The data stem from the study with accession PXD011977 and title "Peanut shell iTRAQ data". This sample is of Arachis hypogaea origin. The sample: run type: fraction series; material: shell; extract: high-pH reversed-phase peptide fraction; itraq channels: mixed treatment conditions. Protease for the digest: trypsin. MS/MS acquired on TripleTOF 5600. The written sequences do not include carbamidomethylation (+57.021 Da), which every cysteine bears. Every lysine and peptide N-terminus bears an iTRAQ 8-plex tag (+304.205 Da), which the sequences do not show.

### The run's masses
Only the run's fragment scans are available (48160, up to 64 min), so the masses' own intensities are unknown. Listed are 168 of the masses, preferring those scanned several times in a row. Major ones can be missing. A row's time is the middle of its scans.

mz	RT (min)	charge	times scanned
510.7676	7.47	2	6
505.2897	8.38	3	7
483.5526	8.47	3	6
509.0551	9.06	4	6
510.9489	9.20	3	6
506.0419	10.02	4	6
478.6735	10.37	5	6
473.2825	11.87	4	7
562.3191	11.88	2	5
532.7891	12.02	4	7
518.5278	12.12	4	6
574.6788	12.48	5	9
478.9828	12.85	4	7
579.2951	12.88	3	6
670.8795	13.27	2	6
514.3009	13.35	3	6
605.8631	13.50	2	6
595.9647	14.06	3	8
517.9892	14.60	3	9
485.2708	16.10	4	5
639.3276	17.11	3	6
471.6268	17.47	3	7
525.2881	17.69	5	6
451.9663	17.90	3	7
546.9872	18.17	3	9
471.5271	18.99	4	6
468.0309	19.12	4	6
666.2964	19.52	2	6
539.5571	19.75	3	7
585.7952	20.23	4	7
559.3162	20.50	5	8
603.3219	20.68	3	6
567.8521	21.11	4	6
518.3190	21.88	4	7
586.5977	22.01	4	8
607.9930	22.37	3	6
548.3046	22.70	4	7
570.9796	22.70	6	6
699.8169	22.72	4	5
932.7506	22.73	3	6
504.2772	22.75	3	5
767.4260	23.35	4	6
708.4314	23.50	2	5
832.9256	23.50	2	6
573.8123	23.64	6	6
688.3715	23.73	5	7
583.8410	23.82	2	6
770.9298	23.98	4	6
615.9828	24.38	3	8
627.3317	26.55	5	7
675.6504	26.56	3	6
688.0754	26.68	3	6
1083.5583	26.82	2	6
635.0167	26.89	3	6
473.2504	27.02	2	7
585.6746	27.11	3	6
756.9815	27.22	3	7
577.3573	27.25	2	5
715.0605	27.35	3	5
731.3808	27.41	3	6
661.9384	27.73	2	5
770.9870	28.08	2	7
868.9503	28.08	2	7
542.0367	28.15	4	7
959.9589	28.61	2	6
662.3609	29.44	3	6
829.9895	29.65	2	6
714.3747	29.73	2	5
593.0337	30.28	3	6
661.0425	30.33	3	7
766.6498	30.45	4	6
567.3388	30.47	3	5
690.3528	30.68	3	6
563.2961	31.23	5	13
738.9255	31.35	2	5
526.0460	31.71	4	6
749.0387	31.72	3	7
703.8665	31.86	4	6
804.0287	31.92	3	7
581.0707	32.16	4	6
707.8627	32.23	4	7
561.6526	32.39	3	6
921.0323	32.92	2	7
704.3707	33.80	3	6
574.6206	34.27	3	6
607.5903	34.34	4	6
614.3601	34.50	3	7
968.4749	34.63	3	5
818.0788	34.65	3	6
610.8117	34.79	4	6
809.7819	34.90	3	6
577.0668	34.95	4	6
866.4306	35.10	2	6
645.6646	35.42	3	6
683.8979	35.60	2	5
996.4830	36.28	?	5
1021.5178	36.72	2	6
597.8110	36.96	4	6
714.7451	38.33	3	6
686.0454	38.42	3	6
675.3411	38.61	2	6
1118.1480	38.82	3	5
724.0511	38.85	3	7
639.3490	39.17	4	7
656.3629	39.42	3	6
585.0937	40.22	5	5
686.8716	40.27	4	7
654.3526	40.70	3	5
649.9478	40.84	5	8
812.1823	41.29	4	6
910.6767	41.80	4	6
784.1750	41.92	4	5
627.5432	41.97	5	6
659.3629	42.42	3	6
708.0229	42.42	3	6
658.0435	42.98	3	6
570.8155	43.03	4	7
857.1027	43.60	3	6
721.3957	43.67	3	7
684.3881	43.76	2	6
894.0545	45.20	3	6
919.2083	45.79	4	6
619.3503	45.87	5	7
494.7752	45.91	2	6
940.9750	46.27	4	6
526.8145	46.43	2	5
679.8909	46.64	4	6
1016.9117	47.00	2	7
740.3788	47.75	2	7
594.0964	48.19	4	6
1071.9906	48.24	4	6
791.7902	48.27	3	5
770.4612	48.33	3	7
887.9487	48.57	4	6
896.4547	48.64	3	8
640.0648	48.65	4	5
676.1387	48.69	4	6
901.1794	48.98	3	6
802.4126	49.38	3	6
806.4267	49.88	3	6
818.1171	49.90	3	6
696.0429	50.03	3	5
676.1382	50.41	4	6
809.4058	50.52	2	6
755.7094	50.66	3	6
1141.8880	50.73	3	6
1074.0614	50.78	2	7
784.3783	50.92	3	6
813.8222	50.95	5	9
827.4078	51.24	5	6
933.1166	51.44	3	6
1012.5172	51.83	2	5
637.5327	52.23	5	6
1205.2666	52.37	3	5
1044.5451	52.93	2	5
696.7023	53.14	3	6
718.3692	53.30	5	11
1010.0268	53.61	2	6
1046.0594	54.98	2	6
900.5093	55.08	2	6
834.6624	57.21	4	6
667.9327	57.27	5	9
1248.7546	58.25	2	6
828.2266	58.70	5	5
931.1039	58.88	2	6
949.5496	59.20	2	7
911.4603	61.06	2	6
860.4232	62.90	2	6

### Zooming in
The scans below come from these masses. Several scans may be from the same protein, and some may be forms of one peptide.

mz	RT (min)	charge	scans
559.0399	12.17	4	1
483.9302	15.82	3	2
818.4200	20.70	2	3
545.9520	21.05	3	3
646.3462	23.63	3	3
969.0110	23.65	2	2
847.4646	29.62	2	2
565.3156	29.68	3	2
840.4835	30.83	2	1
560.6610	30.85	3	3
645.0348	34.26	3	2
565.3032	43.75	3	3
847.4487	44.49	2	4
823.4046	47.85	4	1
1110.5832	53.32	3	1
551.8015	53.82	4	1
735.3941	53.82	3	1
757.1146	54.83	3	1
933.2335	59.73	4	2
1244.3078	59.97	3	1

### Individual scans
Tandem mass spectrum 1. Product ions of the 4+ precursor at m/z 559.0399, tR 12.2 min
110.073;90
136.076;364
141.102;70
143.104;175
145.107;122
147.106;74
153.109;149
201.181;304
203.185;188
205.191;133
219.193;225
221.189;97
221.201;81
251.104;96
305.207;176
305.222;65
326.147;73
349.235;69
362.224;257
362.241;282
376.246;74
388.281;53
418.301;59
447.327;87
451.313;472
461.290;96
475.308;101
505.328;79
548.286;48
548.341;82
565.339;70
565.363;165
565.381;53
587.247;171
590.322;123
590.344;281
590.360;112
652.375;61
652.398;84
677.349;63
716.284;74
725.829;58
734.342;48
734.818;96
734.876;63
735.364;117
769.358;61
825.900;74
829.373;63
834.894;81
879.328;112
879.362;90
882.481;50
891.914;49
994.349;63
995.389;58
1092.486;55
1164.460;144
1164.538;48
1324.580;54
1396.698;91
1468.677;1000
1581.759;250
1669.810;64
Fragment assignments: 451.31 y_1+ | 565.36 y_2+ | 652.40 y_3+ | 362.24 b_1+ | 475.31 b_2+ | 590.34 b_3+ | 548.29 b_7++ | 1468.68 b_10+ | 1581.76 b_11+ | 834.89 b_12++ | 891.91 b_13++ | 548.34 y_2-NH3+ | 725.83 b_10-H2O++ | 825.90 b_12-H2O++ | 447.33 a_2+ | 136.08 imm. Y
Candidate peptides:
#1 GIDYEGREEDLSNK [99%]

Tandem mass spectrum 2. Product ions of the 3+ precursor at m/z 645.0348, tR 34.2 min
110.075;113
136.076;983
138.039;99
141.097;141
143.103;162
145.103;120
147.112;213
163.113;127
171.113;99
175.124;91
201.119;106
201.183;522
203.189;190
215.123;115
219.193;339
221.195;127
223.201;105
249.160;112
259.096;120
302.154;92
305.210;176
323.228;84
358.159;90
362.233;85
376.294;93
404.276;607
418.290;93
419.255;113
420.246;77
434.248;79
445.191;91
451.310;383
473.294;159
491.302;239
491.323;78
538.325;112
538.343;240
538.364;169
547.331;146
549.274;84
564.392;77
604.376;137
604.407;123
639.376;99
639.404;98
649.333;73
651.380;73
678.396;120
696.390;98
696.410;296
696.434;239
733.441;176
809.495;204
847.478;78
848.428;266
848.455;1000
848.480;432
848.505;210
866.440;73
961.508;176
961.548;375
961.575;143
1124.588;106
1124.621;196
Fragment assignments: 451.31 y_1+ | 538.34 y_2+ | 639.40 y_3+ | 696.41 y_4+ | 809.50 y_5+ | 404.28 b_1+ | 491.30 b_2+ | 604.41 b_3+ | 733.44 b_4+ | 848.46 b_5+ | 961.55 b_6+ | 1124.62 b_7+ | 678.40 y_4-H2O+ | 473.29 b_2-H2O+ | 639.38 parent-NH3+++ | 171.11 int LG | 358.16 int LED | 445.19 int SLED | 136.08 imm. Y | 305.21 whole tag
Candidate peptides:
#1 VSLEDLYLGTSK [99%]

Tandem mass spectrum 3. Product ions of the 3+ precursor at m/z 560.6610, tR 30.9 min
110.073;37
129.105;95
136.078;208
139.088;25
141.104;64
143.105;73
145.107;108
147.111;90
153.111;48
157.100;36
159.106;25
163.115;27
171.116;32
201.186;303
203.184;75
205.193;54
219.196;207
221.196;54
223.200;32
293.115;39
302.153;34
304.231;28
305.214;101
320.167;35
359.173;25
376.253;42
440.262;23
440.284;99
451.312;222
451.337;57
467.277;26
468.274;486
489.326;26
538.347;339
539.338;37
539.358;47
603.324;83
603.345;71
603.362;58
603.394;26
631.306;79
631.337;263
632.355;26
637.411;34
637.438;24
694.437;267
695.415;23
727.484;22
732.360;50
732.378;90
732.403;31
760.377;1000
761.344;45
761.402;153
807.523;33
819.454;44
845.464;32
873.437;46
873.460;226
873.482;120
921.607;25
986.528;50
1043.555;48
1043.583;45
Fragment assignments: 451.31 y_1+ | 538.35 y_2+ | 637.41 y_3+ | 694.44 y_4+ | 807.52 y_5+ | 468.27 b_1+ | 631.34 b_2+ | 760.38 b_3+ | 873.46 b_4+ | 1043.56 b_6+ | 440.28 a_1+ | 603.35 a_2+ | 732.38 a_3+ | 845.46 a_4+
Candidate peptides:
#1 YYEILGVSK [99%]

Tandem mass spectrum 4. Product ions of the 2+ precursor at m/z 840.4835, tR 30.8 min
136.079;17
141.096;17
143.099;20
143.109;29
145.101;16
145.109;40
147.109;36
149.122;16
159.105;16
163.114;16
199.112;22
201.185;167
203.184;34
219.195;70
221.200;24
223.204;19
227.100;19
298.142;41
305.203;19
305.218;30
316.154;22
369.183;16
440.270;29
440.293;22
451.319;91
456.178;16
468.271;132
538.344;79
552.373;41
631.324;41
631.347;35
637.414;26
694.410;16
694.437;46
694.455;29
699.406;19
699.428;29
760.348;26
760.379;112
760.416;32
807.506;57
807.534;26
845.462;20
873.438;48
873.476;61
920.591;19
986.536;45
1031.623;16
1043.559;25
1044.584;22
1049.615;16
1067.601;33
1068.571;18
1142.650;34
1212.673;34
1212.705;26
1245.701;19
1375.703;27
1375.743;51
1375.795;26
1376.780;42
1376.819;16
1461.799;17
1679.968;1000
The same neutral mass as scan 3, in a different charge state and at about the same time. Shared peaks include scan 3's b_3+, b_4+, b_6+, y_1+, y_2+, y_3+, y_4+ and y_5+.
Fragment assignments: 451.32 y_1+ | 538.34 y_2+ | 637.41 y_3+ | 694.44 y_4+ | 807.53 y_5+ | 920.59 y_6+ | 1212.71 y_8+ | 468.27 b_1+ | 631.35 b_2+ | 760.38 b_3+ | 873.48 b_4+ | 986.54 b_5+ | 1043.56 b_6+ | 1142.65 b_7+ | 1031.62 y_7-H2O+ | 440.27 a_1+ | 845.46 a_4+ | 1679.97 parent+
Candidate peptides:
#1 YYEILGVSK [99%]

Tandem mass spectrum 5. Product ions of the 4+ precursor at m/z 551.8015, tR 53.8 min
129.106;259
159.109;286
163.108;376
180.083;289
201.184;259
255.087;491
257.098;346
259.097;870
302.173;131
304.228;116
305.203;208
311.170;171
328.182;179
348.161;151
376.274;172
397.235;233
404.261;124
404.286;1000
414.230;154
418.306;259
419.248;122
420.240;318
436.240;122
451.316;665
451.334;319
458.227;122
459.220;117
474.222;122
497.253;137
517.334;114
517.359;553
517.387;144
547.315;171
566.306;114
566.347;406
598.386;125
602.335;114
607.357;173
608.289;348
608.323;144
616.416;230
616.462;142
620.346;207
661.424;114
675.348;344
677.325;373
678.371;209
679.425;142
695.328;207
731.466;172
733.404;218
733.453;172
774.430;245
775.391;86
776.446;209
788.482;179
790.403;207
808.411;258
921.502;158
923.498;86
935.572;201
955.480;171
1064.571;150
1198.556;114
Fragment assignments: 451.32 y_1+ | 566.35 y_2+ | 679.43 y_3+ | 695.33 b_4+ | 808.41 b_5+ | 955.48 b_6+ | 1198.56 b_9+ | 677.33 b_4-H2O+ | 790.40 b_5-H2O+
Candidate peptides:
#1 MGDSLFGEGLTLLDK [99%]

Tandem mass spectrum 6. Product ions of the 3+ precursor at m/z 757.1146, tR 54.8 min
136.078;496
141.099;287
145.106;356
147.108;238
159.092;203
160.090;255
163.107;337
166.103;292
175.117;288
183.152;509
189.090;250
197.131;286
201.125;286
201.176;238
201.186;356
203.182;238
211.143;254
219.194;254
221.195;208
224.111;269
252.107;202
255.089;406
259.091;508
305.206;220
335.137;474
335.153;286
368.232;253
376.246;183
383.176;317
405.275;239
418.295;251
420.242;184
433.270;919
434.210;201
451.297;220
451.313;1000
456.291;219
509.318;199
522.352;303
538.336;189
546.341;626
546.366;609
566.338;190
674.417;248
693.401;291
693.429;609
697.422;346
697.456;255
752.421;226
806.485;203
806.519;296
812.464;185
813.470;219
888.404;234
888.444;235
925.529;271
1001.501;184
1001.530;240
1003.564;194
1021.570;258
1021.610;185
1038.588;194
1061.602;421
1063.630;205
Fragment assignments: 175.12 y_1+ | 456.29 y_4+ | 697.42 y_6+ | 812.46 y_7+ | 925.53 y_8+ | 433.27 b_1+ | 546.37 b_2+ | 693.43 b_3+ | 806.52 b_4+ | 1021.61 b_6+ | 368.23 y_3-NH3+ | 405.28 a_1+
Candidate peptides:
#1 QIFLSQPILLDLQAPIR [99%]

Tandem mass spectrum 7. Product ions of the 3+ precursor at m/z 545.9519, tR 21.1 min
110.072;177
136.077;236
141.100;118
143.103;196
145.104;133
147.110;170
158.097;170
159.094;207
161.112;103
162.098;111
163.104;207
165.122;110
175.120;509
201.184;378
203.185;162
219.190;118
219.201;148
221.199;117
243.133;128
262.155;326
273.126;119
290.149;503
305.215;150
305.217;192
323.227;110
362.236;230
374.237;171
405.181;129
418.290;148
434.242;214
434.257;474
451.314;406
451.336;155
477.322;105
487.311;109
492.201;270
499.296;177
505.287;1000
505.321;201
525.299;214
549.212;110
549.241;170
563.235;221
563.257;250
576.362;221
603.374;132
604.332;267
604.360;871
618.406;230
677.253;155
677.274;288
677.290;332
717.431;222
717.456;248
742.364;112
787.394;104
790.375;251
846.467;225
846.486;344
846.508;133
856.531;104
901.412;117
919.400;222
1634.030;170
Fragment assignments: 175.12 y_1+ | 290.15 y_2+ | 405.18 y_3+ | 492.20 y_4+ | 563.24 y_5+ | 677.29 y_6+ | 790.38 y_7+ | 919.40 y_8+ | 434.26 b_1+ | 505.29 b_2+ | 604.36 b_3+ | 717.46 b_4+ | 846.49 b_5+ | 901.41 y_8-H2O+ | 576.36 a_3+ | 305.22 whole tag
Candidate peptides:
#1 EAVLELNASDDR [99%]

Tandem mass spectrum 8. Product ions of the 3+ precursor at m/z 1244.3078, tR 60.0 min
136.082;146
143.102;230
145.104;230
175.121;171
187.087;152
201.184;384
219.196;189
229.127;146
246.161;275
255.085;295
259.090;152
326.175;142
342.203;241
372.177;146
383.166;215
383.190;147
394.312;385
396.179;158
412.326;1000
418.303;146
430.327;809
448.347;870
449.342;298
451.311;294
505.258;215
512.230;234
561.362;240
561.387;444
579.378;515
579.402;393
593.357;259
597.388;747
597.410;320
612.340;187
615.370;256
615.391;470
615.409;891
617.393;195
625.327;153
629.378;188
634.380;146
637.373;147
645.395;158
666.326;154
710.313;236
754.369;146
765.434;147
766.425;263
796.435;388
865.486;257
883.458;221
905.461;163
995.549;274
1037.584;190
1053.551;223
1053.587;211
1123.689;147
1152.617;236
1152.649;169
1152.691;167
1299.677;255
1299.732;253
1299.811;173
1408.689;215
Fragment assignments: 451.31 y_1+ | 766.43 y_4+ | 865.49 y_5+ | 612.34 b_3+ | 796.44 b_5+ | 1053.59 b_8+ | 1152.65 b_9+ | 1299.73 b_10+ | 634.38 y_3-NH3+
Candidate peptides:
#1 GYSIASLGVFPGVEELEAVVSNEDVVN(+0.98)AEK [40%]
#2 something unlisted [60%]

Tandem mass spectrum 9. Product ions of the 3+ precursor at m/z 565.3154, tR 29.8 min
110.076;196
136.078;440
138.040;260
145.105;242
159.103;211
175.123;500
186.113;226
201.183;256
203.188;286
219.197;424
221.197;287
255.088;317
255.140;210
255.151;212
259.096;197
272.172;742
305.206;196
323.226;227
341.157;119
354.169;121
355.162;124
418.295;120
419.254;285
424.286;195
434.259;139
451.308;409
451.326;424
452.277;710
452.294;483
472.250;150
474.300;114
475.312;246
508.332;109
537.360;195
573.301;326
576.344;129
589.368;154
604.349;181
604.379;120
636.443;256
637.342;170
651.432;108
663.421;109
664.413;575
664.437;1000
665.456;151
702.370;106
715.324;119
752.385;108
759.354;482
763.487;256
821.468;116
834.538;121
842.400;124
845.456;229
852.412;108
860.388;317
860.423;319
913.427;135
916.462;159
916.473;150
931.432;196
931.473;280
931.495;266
Fragment assignments: 272.17 y_2+ | 472.25 y_4+ | 573.30 y_5+ | 759.35 y_7+ | 860.42 y_8+ | 931.43 y_9+ | 452.28 b_1+ | 664.44 b_3+ | 763.49 b_4+ | 834.54 b_5+ | 842.40 y_8-H2O+ | 913.43 y_9-H2O+ | 424.29 a_1+ | 537.36 a_2+ | 636.44 a_3+
Candidate peptides:
#1 FLVVATGETAEPR [99%]

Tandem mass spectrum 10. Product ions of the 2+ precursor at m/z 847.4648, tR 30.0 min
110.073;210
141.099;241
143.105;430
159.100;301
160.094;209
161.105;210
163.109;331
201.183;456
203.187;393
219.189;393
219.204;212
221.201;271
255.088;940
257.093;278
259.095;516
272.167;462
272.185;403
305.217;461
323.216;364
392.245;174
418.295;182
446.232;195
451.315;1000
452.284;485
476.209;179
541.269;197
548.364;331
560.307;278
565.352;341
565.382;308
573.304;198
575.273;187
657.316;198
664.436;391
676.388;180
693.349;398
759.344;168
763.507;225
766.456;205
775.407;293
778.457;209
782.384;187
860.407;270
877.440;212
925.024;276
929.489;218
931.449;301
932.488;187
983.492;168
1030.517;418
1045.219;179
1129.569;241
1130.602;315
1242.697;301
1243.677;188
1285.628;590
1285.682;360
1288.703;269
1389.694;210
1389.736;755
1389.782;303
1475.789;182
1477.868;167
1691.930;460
Same neutral mass as scan 9, at another charge and at about the same time. The peaks in common include scan 9's b_1+, b_3+, y_2+, y_5+, y_8+ and y_9+.
Fragment assignments: 272.17 y_2+ | 573.30 y_5+ | 860.41 y_8+ | 931.45 y_9+ | 1030.52 y_10+ | 1129.57 y_11+ | 452.28 b_1+ | 664.44 b_3+ | 763.51 b_4+
Candidate peptides:
#1 FLVVATGETAEPR [90%]

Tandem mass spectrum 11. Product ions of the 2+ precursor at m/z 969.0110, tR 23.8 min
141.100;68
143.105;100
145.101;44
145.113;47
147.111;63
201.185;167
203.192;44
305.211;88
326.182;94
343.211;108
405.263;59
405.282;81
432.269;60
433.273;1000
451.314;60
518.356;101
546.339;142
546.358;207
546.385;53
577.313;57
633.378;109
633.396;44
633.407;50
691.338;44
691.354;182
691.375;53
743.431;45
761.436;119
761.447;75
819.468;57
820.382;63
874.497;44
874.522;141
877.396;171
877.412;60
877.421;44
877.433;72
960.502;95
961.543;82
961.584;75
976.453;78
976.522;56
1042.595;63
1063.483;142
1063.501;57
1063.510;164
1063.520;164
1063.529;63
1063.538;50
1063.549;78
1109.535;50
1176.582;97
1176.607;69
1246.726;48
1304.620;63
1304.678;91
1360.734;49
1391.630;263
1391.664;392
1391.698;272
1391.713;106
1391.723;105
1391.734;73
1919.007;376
Fragment assignments: 343.21 y_3+ | 577.31 y_5+ | 691.35 y_6+ | 877.41 y_8+ | 1063.52 y_10+ | 1176.61 y_11+ | 1304.68 y_12+ | 1391.70 y_13+ | 433.27 b_1+ | 546.36 b_2+ | 633.40 b_3+ | 761.45 b_4+ | 874.52 b_5+ | 1360.73 b_10+ | 326.18 y_3-NH3+ | 743.43 b_4-H2O+ | 405.28 a_1+ | 518.36 a_2+ | 960.50 parent-NH3++
Candidate peptides:
#1 QISQLSVGENFSPAR [99%]

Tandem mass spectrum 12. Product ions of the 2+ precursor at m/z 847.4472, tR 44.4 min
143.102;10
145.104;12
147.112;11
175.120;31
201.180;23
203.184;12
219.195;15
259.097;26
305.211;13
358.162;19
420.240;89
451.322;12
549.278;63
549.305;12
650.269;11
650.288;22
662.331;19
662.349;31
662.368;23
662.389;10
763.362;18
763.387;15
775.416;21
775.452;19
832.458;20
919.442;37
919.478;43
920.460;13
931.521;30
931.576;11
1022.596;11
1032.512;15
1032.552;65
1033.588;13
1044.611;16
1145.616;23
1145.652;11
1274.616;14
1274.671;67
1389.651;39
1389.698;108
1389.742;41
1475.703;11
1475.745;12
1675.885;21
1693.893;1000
Fragment assignments: 175.12 y_1+ | 650.29 y_6+ | 763.39 y_7+ | 919.48 y_9+ | 1032.55 y_10+ | 1145.65 y_11+ | 1274.67 y_12+ | 420.24 b_1+ | 549.28 b_2+ | 662.37 b_3+ | 775.45 b_4+ | 832.46 b_5+ | 1044.61 b_7+ | 305.21 whole tag
Candidate peptides:
#1 DEILGVIGGMTER [99%]

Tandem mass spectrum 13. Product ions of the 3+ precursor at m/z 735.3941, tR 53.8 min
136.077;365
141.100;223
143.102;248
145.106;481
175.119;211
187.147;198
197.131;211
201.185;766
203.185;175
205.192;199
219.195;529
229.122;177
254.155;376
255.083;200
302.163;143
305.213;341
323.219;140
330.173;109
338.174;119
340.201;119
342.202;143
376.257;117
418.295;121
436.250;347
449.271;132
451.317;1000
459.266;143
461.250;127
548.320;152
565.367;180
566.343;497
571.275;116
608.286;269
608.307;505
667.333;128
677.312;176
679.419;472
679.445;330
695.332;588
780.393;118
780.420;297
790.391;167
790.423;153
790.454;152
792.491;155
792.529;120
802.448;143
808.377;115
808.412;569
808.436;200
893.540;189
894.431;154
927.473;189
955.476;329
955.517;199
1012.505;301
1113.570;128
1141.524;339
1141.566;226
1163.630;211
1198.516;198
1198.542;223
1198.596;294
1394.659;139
The same neutral mass as scan 5, in a different charge state and at about the same time. Shared peaks include scan 5's b_4+, b_5+, b_6+, y_1+, y_2+ and y_3+.
Fragment assignments: 451.32 y_1+ | 566.34 y_2+ | 679.42 y_3+ | 436.25 b_1+ | 608.31 b_3+ | 695.33 b_4+ | 808.41 b_5+ | 955.48 b_6+ | 1012.51 b_7+ | 1141.57 b_8+ | 790.45 y_12-NH3++ | 677.31 b_4-H2O+ | 667.33 a_4+ | 780.42 a_5+ | 342.20 int LLD | 305.21 whole tag
Candidate peptides:
#1 MGDSLFGEGLTLLDK [99%]

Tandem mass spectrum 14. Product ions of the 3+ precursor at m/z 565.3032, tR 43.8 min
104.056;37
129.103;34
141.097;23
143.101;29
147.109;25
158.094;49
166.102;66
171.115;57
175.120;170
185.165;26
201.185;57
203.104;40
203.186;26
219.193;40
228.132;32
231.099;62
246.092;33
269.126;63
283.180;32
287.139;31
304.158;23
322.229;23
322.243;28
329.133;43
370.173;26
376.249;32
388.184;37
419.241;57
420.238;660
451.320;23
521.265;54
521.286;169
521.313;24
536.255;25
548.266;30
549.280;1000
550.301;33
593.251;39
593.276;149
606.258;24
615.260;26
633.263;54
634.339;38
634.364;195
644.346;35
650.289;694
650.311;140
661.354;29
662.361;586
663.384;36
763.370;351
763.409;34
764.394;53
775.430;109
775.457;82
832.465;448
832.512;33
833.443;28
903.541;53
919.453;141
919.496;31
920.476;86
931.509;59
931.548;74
The same neutral mass as scan 12, in a different charge state. The peaks in common include that scan's b_1+, b_2+, b_3+, b_4+, b_5+, y_1+, y_6+ and y_7+.
Fragment assignments: 175.12 y_1+ | 304.16 y_2+ | 536.26 y_4+ | 593.28 y_5+ | 650.29 y_6+ | 763.37 y_7+ | 919.45 y_9+ | 420.24 b_1+ | 549.28 b_2+ | 662.36 b_3+ | 775.46 b_4+ | 832.47 b_5+ | 931.55 b_6+ | 158.09 y_1-NH3+ | 287.14 y_2-NH3+ | 388.18 y_3-NH3+ | 633.26 y_6-NH3+ | 644.35 b_3-H2O+ | 521.29 a_2+ | 634.36 a_3+ | 903.54 a_6+ | 203.10 int TE-CO | 228.13 int IGG | 231.10 int TE
Candidate peptides:
#1 DEILGVIGGMTER [99%]

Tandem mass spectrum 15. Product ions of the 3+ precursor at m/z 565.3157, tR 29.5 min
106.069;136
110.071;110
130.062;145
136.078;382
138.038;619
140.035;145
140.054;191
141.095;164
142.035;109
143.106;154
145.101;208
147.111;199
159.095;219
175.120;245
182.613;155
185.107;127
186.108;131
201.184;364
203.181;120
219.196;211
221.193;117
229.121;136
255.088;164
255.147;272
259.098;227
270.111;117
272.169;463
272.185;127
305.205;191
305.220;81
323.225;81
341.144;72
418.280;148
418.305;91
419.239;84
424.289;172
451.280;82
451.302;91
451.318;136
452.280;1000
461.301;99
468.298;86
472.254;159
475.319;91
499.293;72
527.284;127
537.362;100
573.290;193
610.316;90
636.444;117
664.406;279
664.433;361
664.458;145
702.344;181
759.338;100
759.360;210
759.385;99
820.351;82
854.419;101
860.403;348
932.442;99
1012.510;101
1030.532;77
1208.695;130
Same precursor as scan 9 and at about the same time. Shared peaks include that scan's b_1+, b_3+, y_2+, y_4+, y_5+, y_7+ and y_8+.
Fragment assignments: 175.12 y_1+ | 272.17 y_2+ | 472.25 y_4+ | 573.29 y_5+ | 702.34 y_6+ | 759.36 y_7+ | 860.40 y_8+ | 1030.53 y_10+ | 452.28 b_1+ | 664.43 b_3+ | 255.15 y_2-NH3+ | 1012.51 y_10-H2O+ | 424.29 a_1+ | 537.36 a_2+ | 636.44 a_3+
Candidate peptides:
#1 FLVVATGETAEPR [99%]

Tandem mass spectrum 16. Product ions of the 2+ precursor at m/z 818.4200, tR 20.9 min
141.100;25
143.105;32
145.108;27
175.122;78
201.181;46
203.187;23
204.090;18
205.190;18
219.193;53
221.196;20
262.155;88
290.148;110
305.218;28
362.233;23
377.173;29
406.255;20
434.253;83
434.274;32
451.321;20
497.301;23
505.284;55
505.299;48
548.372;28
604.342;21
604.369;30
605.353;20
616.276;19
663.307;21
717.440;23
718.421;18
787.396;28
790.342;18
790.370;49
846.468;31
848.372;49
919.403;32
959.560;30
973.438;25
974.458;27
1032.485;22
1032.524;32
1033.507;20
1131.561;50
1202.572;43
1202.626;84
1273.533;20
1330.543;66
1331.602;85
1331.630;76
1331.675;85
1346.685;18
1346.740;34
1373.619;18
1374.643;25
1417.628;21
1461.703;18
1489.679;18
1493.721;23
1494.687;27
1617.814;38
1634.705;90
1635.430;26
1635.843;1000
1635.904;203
The same neutral mass as scan 7, in a different charge state and at about the same time. Recurring here: that scan's b_1+, b_2+, b_3+, b_4+, y_1+, y_2+, y_7+ and y_8+.
Fragment assignments: 175.12 y_1+ | 290.15 y_2+ | 790.37 y_7+ | 919.40 y_8+ | 1032.49 y_9+ | 1131.56 y_10+ | 434.25 b_1+ | 505.30 b_2+ | 604.37 b_3+ | 717.44 b_4+ | 959.56 b_6+ | 1346.69 b_10+ | 406.26 a_1+ | 1635.84 parent+
Candidate peptides:
#1 EAVLELNASDDR [99%]

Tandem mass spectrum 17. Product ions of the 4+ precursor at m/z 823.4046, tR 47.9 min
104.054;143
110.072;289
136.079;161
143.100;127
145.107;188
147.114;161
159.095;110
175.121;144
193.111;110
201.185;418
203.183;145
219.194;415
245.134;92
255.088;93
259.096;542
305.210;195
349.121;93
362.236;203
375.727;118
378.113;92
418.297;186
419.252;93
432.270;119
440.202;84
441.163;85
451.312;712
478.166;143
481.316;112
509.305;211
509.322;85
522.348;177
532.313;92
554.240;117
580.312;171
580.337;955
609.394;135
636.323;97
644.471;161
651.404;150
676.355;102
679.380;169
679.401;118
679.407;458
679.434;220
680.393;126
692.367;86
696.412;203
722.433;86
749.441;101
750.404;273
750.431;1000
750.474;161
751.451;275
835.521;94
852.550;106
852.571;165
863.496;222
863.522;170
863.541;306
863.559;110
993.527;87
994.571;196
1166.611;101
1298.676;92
Fragment assignments: 451.31 y_1+ | 522.35 y_2+ | 609.39 y_3+ | 696.41 y_4+ | 1166.61 y_10+ | 362.24 b_1+ | 509.31 b_2+ | 580.34 b_3+ | 679.41 b_4+ | 750.43 b_5+ | 863.52 b_6+ | 994.57 b_7+ | 679.40 y_4-NH3+ | 749.44 y_5-H2O+ | 863.50 y_7-H2O+ | 481.32 a_2+ | 378.11 int MMD | 104.05 imm. M | 110.07 imm. H | 305.21 whole tag
Candidate peptides:
#1 GFAVAIMMDTEGSEIHMGDLGGASSAK [90%]

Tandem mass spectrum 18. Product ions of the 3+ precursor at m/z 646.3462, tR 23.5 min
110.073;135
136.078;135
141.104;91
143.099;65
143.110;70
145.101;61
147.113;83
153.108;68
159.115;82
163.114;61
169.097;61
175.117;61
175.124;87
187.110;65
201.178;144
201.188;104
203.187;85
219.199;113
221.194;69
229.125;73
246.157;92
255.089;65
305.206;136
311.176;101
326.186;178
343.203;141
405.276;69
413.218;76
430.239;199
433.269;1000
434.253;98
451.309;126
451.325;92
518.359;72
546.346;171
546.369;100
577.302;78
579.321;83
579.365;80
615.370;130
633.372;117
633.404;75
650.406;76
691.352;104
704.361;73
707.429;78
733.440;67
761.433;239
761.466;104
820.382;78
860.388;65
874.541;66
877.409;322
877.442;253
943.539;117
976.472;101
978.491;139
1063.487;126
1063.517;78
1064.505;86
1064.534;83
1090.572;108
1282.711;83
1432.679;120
The same neutral mass as scan 11, in a different charge state and at about the same time. Shared peaks include scan 11's b_2+, b_4+, b_5+, y_3+, y_5+, y_6+, y_8+ and y_10+.
Fragment assignments: 175.12 y_1+ | 246.16 y_2+ | 343.20 y_3+ | 430.24 y_4+ | 577.30 y_5+ | 691.35 y_6+ | 820.38 y_7+ | 877.41 y_8+ | 976.47 y_9+ | 1063.52 y_10+ | 433.27 b_1+ | 546.35 b_2+ | 633.37 b_3+ | 761.43 b_4+ | 874.54 b_5+ | 229.13 y_2-NH3+ | 326.19 y_3-NH3+ | 413.22 y_4-NH3+ | 860.39 y_8-NH3+ | 615.37 b_3-H2O+ | 943.54 b_6-H2O+ | 405.28 a_1+ | 518.36 a_2+ | 733.44 a_4+ | 169.10 int PA
Candidate peptides:
#1 QISQLSVGENFSPAR [99%]

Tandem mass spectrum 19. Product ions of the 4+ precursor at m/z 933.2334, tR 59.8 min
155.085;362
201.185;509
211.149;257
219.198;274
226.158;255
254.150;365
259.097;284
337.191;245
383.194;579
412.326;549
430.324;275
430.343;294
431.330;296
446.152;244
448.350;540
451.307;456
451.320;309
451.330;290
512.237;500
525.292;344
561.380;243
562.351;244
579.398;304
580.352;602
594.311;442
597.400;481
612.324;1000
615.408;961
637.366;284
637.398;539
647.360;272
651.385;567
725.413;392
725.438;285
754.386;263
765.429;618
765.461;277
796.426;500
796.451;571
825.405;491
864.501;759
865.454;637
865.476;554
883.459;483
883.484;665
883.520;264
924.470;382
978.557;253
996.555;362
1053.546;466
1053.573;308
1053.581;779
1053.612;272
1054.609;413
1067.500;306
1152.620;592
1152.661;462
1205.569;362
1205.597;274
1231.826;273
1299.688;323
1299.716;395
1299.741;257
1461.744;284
Fragment assignments: 451.32 y_1+ | 226.16 y_1++ | 580.35 y_2+ | 651.39 y_3+ | 765.43 y_4+ | 864.50 y_5+ | 754.39 y_11++ | 525.29 b_2+ | 612.32 b_3+ | 725.41 b_4+ | 796.45 b_5+ | 883.48 b_6+ | 996.56 b_7+ | 1053.58 b_8+ | 1152.66 b_9+ | 1299.72 b_10+ | 562.35 y_2-H2O+ | 594.31 b_3-H2O+ | 865.48 b_6-H2O+ | 978.56 b_7-H2O+
Candidate peptides:
#1 GYSIASLGVFPGVEELEAVVSNEDVVNAEK [99%]

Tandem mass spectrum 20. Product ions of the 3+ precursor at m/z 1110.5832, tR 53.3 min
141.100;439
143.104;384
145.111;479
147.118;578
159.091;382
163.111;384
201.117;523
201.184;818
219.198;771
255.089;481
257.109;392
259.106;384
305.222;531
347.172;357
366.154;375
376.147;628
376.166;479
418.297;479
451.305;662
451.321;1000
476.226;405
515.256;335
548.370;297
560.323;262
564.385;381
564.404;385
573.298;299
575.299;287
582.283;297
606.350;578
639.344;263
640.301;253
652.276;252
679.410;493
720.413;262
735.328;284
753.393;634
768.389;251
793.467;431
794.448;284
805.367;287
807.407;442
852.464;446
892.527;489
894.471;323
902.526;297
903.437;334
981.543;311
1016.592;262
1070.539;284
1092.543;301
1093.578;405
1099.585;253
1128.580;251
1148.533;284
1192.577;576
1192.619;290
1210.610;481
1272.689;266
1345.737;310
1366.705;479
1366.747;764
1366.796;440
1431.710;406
Fragment assignments: 451.32 y_1+ | 564.40 y_2+ | 793.47 y_4+ | 892.53 y_5+ | 1366.75 y_9+ | 606.35 b_3+ | 753.39 b_4+ | 852.46 b_5+ | 1210.61 b_9+ | 1192.58 b_9-H2O+
Candidate peptides:
#1 PGFM(+15.99)VEGATLETVTPIPYDVVNDLK [90%]

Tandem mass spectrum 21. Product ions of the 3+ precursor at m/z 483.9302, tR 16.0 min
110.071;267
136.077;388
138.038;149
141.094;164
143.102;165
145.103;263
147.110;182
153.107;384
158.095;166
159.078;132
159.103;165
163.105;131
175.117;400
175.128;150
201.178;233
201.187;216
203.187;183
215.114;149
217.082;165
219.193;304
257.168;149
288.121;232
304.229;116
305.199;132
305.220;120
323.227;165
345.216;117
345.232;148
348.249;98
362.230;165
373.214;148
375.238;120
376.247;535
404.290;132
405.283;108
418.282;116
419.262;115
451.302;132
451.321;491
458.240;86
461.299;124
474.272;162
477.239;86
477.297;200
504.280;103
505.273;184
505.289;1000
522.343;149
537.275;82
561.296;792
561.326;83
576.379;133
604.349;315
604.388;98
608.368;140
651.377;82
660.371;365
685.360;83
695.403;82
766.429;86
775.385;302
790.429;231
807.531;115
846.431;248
Fragment assignments: 175.12 y_1+ | 345.22 y_3+ | 474.27 y_4+ | 561.30 y_5+ | 660.37 y_6+ | 775.39 y_7+ | 846.43 y_8+ | 376.25 b_1+ | 505.29 b_2+ | 604.35 b_3+ | 790.43 b_5+ | 158.10 y_1-NH3+ | 348.25 a_1+ | 477.30 a_2+
Candidate peptides:
#1 AEVADVSEAVR [99%]

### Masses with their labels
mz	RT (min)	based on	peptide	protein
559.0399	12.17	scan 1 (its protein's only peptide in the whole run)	GIDYEGREEDLSNK	glutathione transferase (A0A445DYF0) (rests on one peptide)
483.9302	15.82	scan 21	AEVADVSEAVR	Pyruvate kinase (A0A445BII9)
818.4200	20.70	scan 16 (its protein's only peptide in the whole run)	EAVLELNASDDR	AAA+ ATPase domain-containing protein (A0A445EQV1) (rests on one peptide)
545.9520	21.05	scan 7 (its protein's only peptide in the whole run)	EAVLELNASDDR	AAA+ ATPase domain-containing protein (A0A445EQV1) (rests on one peptide)
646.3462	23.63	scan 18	QISQLSVGENFSPAR	Stress-response A/B barrel domain-containing protein (A0A445EPH2)
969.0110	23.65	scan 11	QISQLSVGENFSPAR	Stress-response A/B barrel domain-containing protein (A0A445EPH2)
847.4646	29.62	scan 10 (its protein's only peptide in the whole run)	FLVVATGETAEPR	Flavin-containing monooxygenase (A0A444YI16) (rests on one peptide)
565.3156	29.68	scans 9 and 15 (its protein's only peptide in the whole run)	FLVVATGETAEPR	Flavin-containing monooxygenase (A0A444YI16) (rests on one peptide)
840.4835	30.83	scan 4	YYEILGVSK	DnaJ protein (A0A444Y7B3)
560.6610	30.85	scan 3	YYEILGVSK	DnaJ protein (A0A444Y7B3)
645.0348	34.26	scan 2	VSLEDLYLGTSK	DnaJ protein (A0A444Y7B3)
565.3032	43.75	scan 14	DEILGVIGGMTER	Stress-response A/B barrel domain-containing protein (A0A445EPH2)
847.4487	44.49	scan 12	DEILGVIGGMTER	Stress-response A/B barrel domain-containing protein (A0A445EPH2)
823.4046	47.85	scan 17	GFAVAIMMDTEGSEIHMGDLGGASSAK	Pyruvate kinase (A0A445BII9)
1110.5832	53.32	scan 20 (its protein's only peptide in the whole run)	PGFM(+15.99)VEGATLETVTPIPYDVVNDLK	60S ribosomal protein (A0A444YI37) (rests on one peptide)
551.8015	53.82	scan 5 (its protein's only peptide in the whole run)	MGDSLFGEGLTLLDK	non-specific serine/threonine protein kinase (A0A444YXC0) (rests on one peptide)
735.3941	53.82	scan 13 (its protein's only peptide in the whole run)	MGDSLFGEGLTLLDK	non-specific serine/threonine protein kinase (A0A444YXC0) (rests on one peptide)
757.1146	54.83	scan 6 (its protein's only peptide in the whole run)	QIFLSQPILLDLQAPIR	Serine/threonine-protein phosphatase (A0A444YJY2) (rests on one peptide)
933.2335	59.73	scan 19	GYSIASLGVFPGVEELEAVVSNEDVVNAEK	Stress-response A/B barrel domain-containing protein (A0A445EPH2)
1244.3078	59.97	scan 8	GYSIASLGVFPGVEELEAVVSNEDVVN(+0.98)AEK (only a guess)	Stress-response A/B barrel domain-containing protein (A0A445EPH2), if the peptide is right

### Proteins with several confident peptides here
- Scans 2, 3 and 4: 2 peptides of DnaJ protein (Ahy_A08g039572, A0A444Y7B3). These scans cover residues 14-22 and 128-139 of its 418 residues.
- Scans 11, 12, 14, 18 and 19: 3 peptides of Stress-response A/B barrel domain-containing protein (Ahy_A01g001696, A0A445EPH2). These scans cover residues 181-193, 196-210 and 213-242 of its 267 residues. Scan 8 may belong here too.
- Scans 17 and 21: 2 peptides of Pyruvate kinase (Ahy_A09g043544, A0A445BII9). These scans cover residues 203-229 and 447-457 of its 626 residues.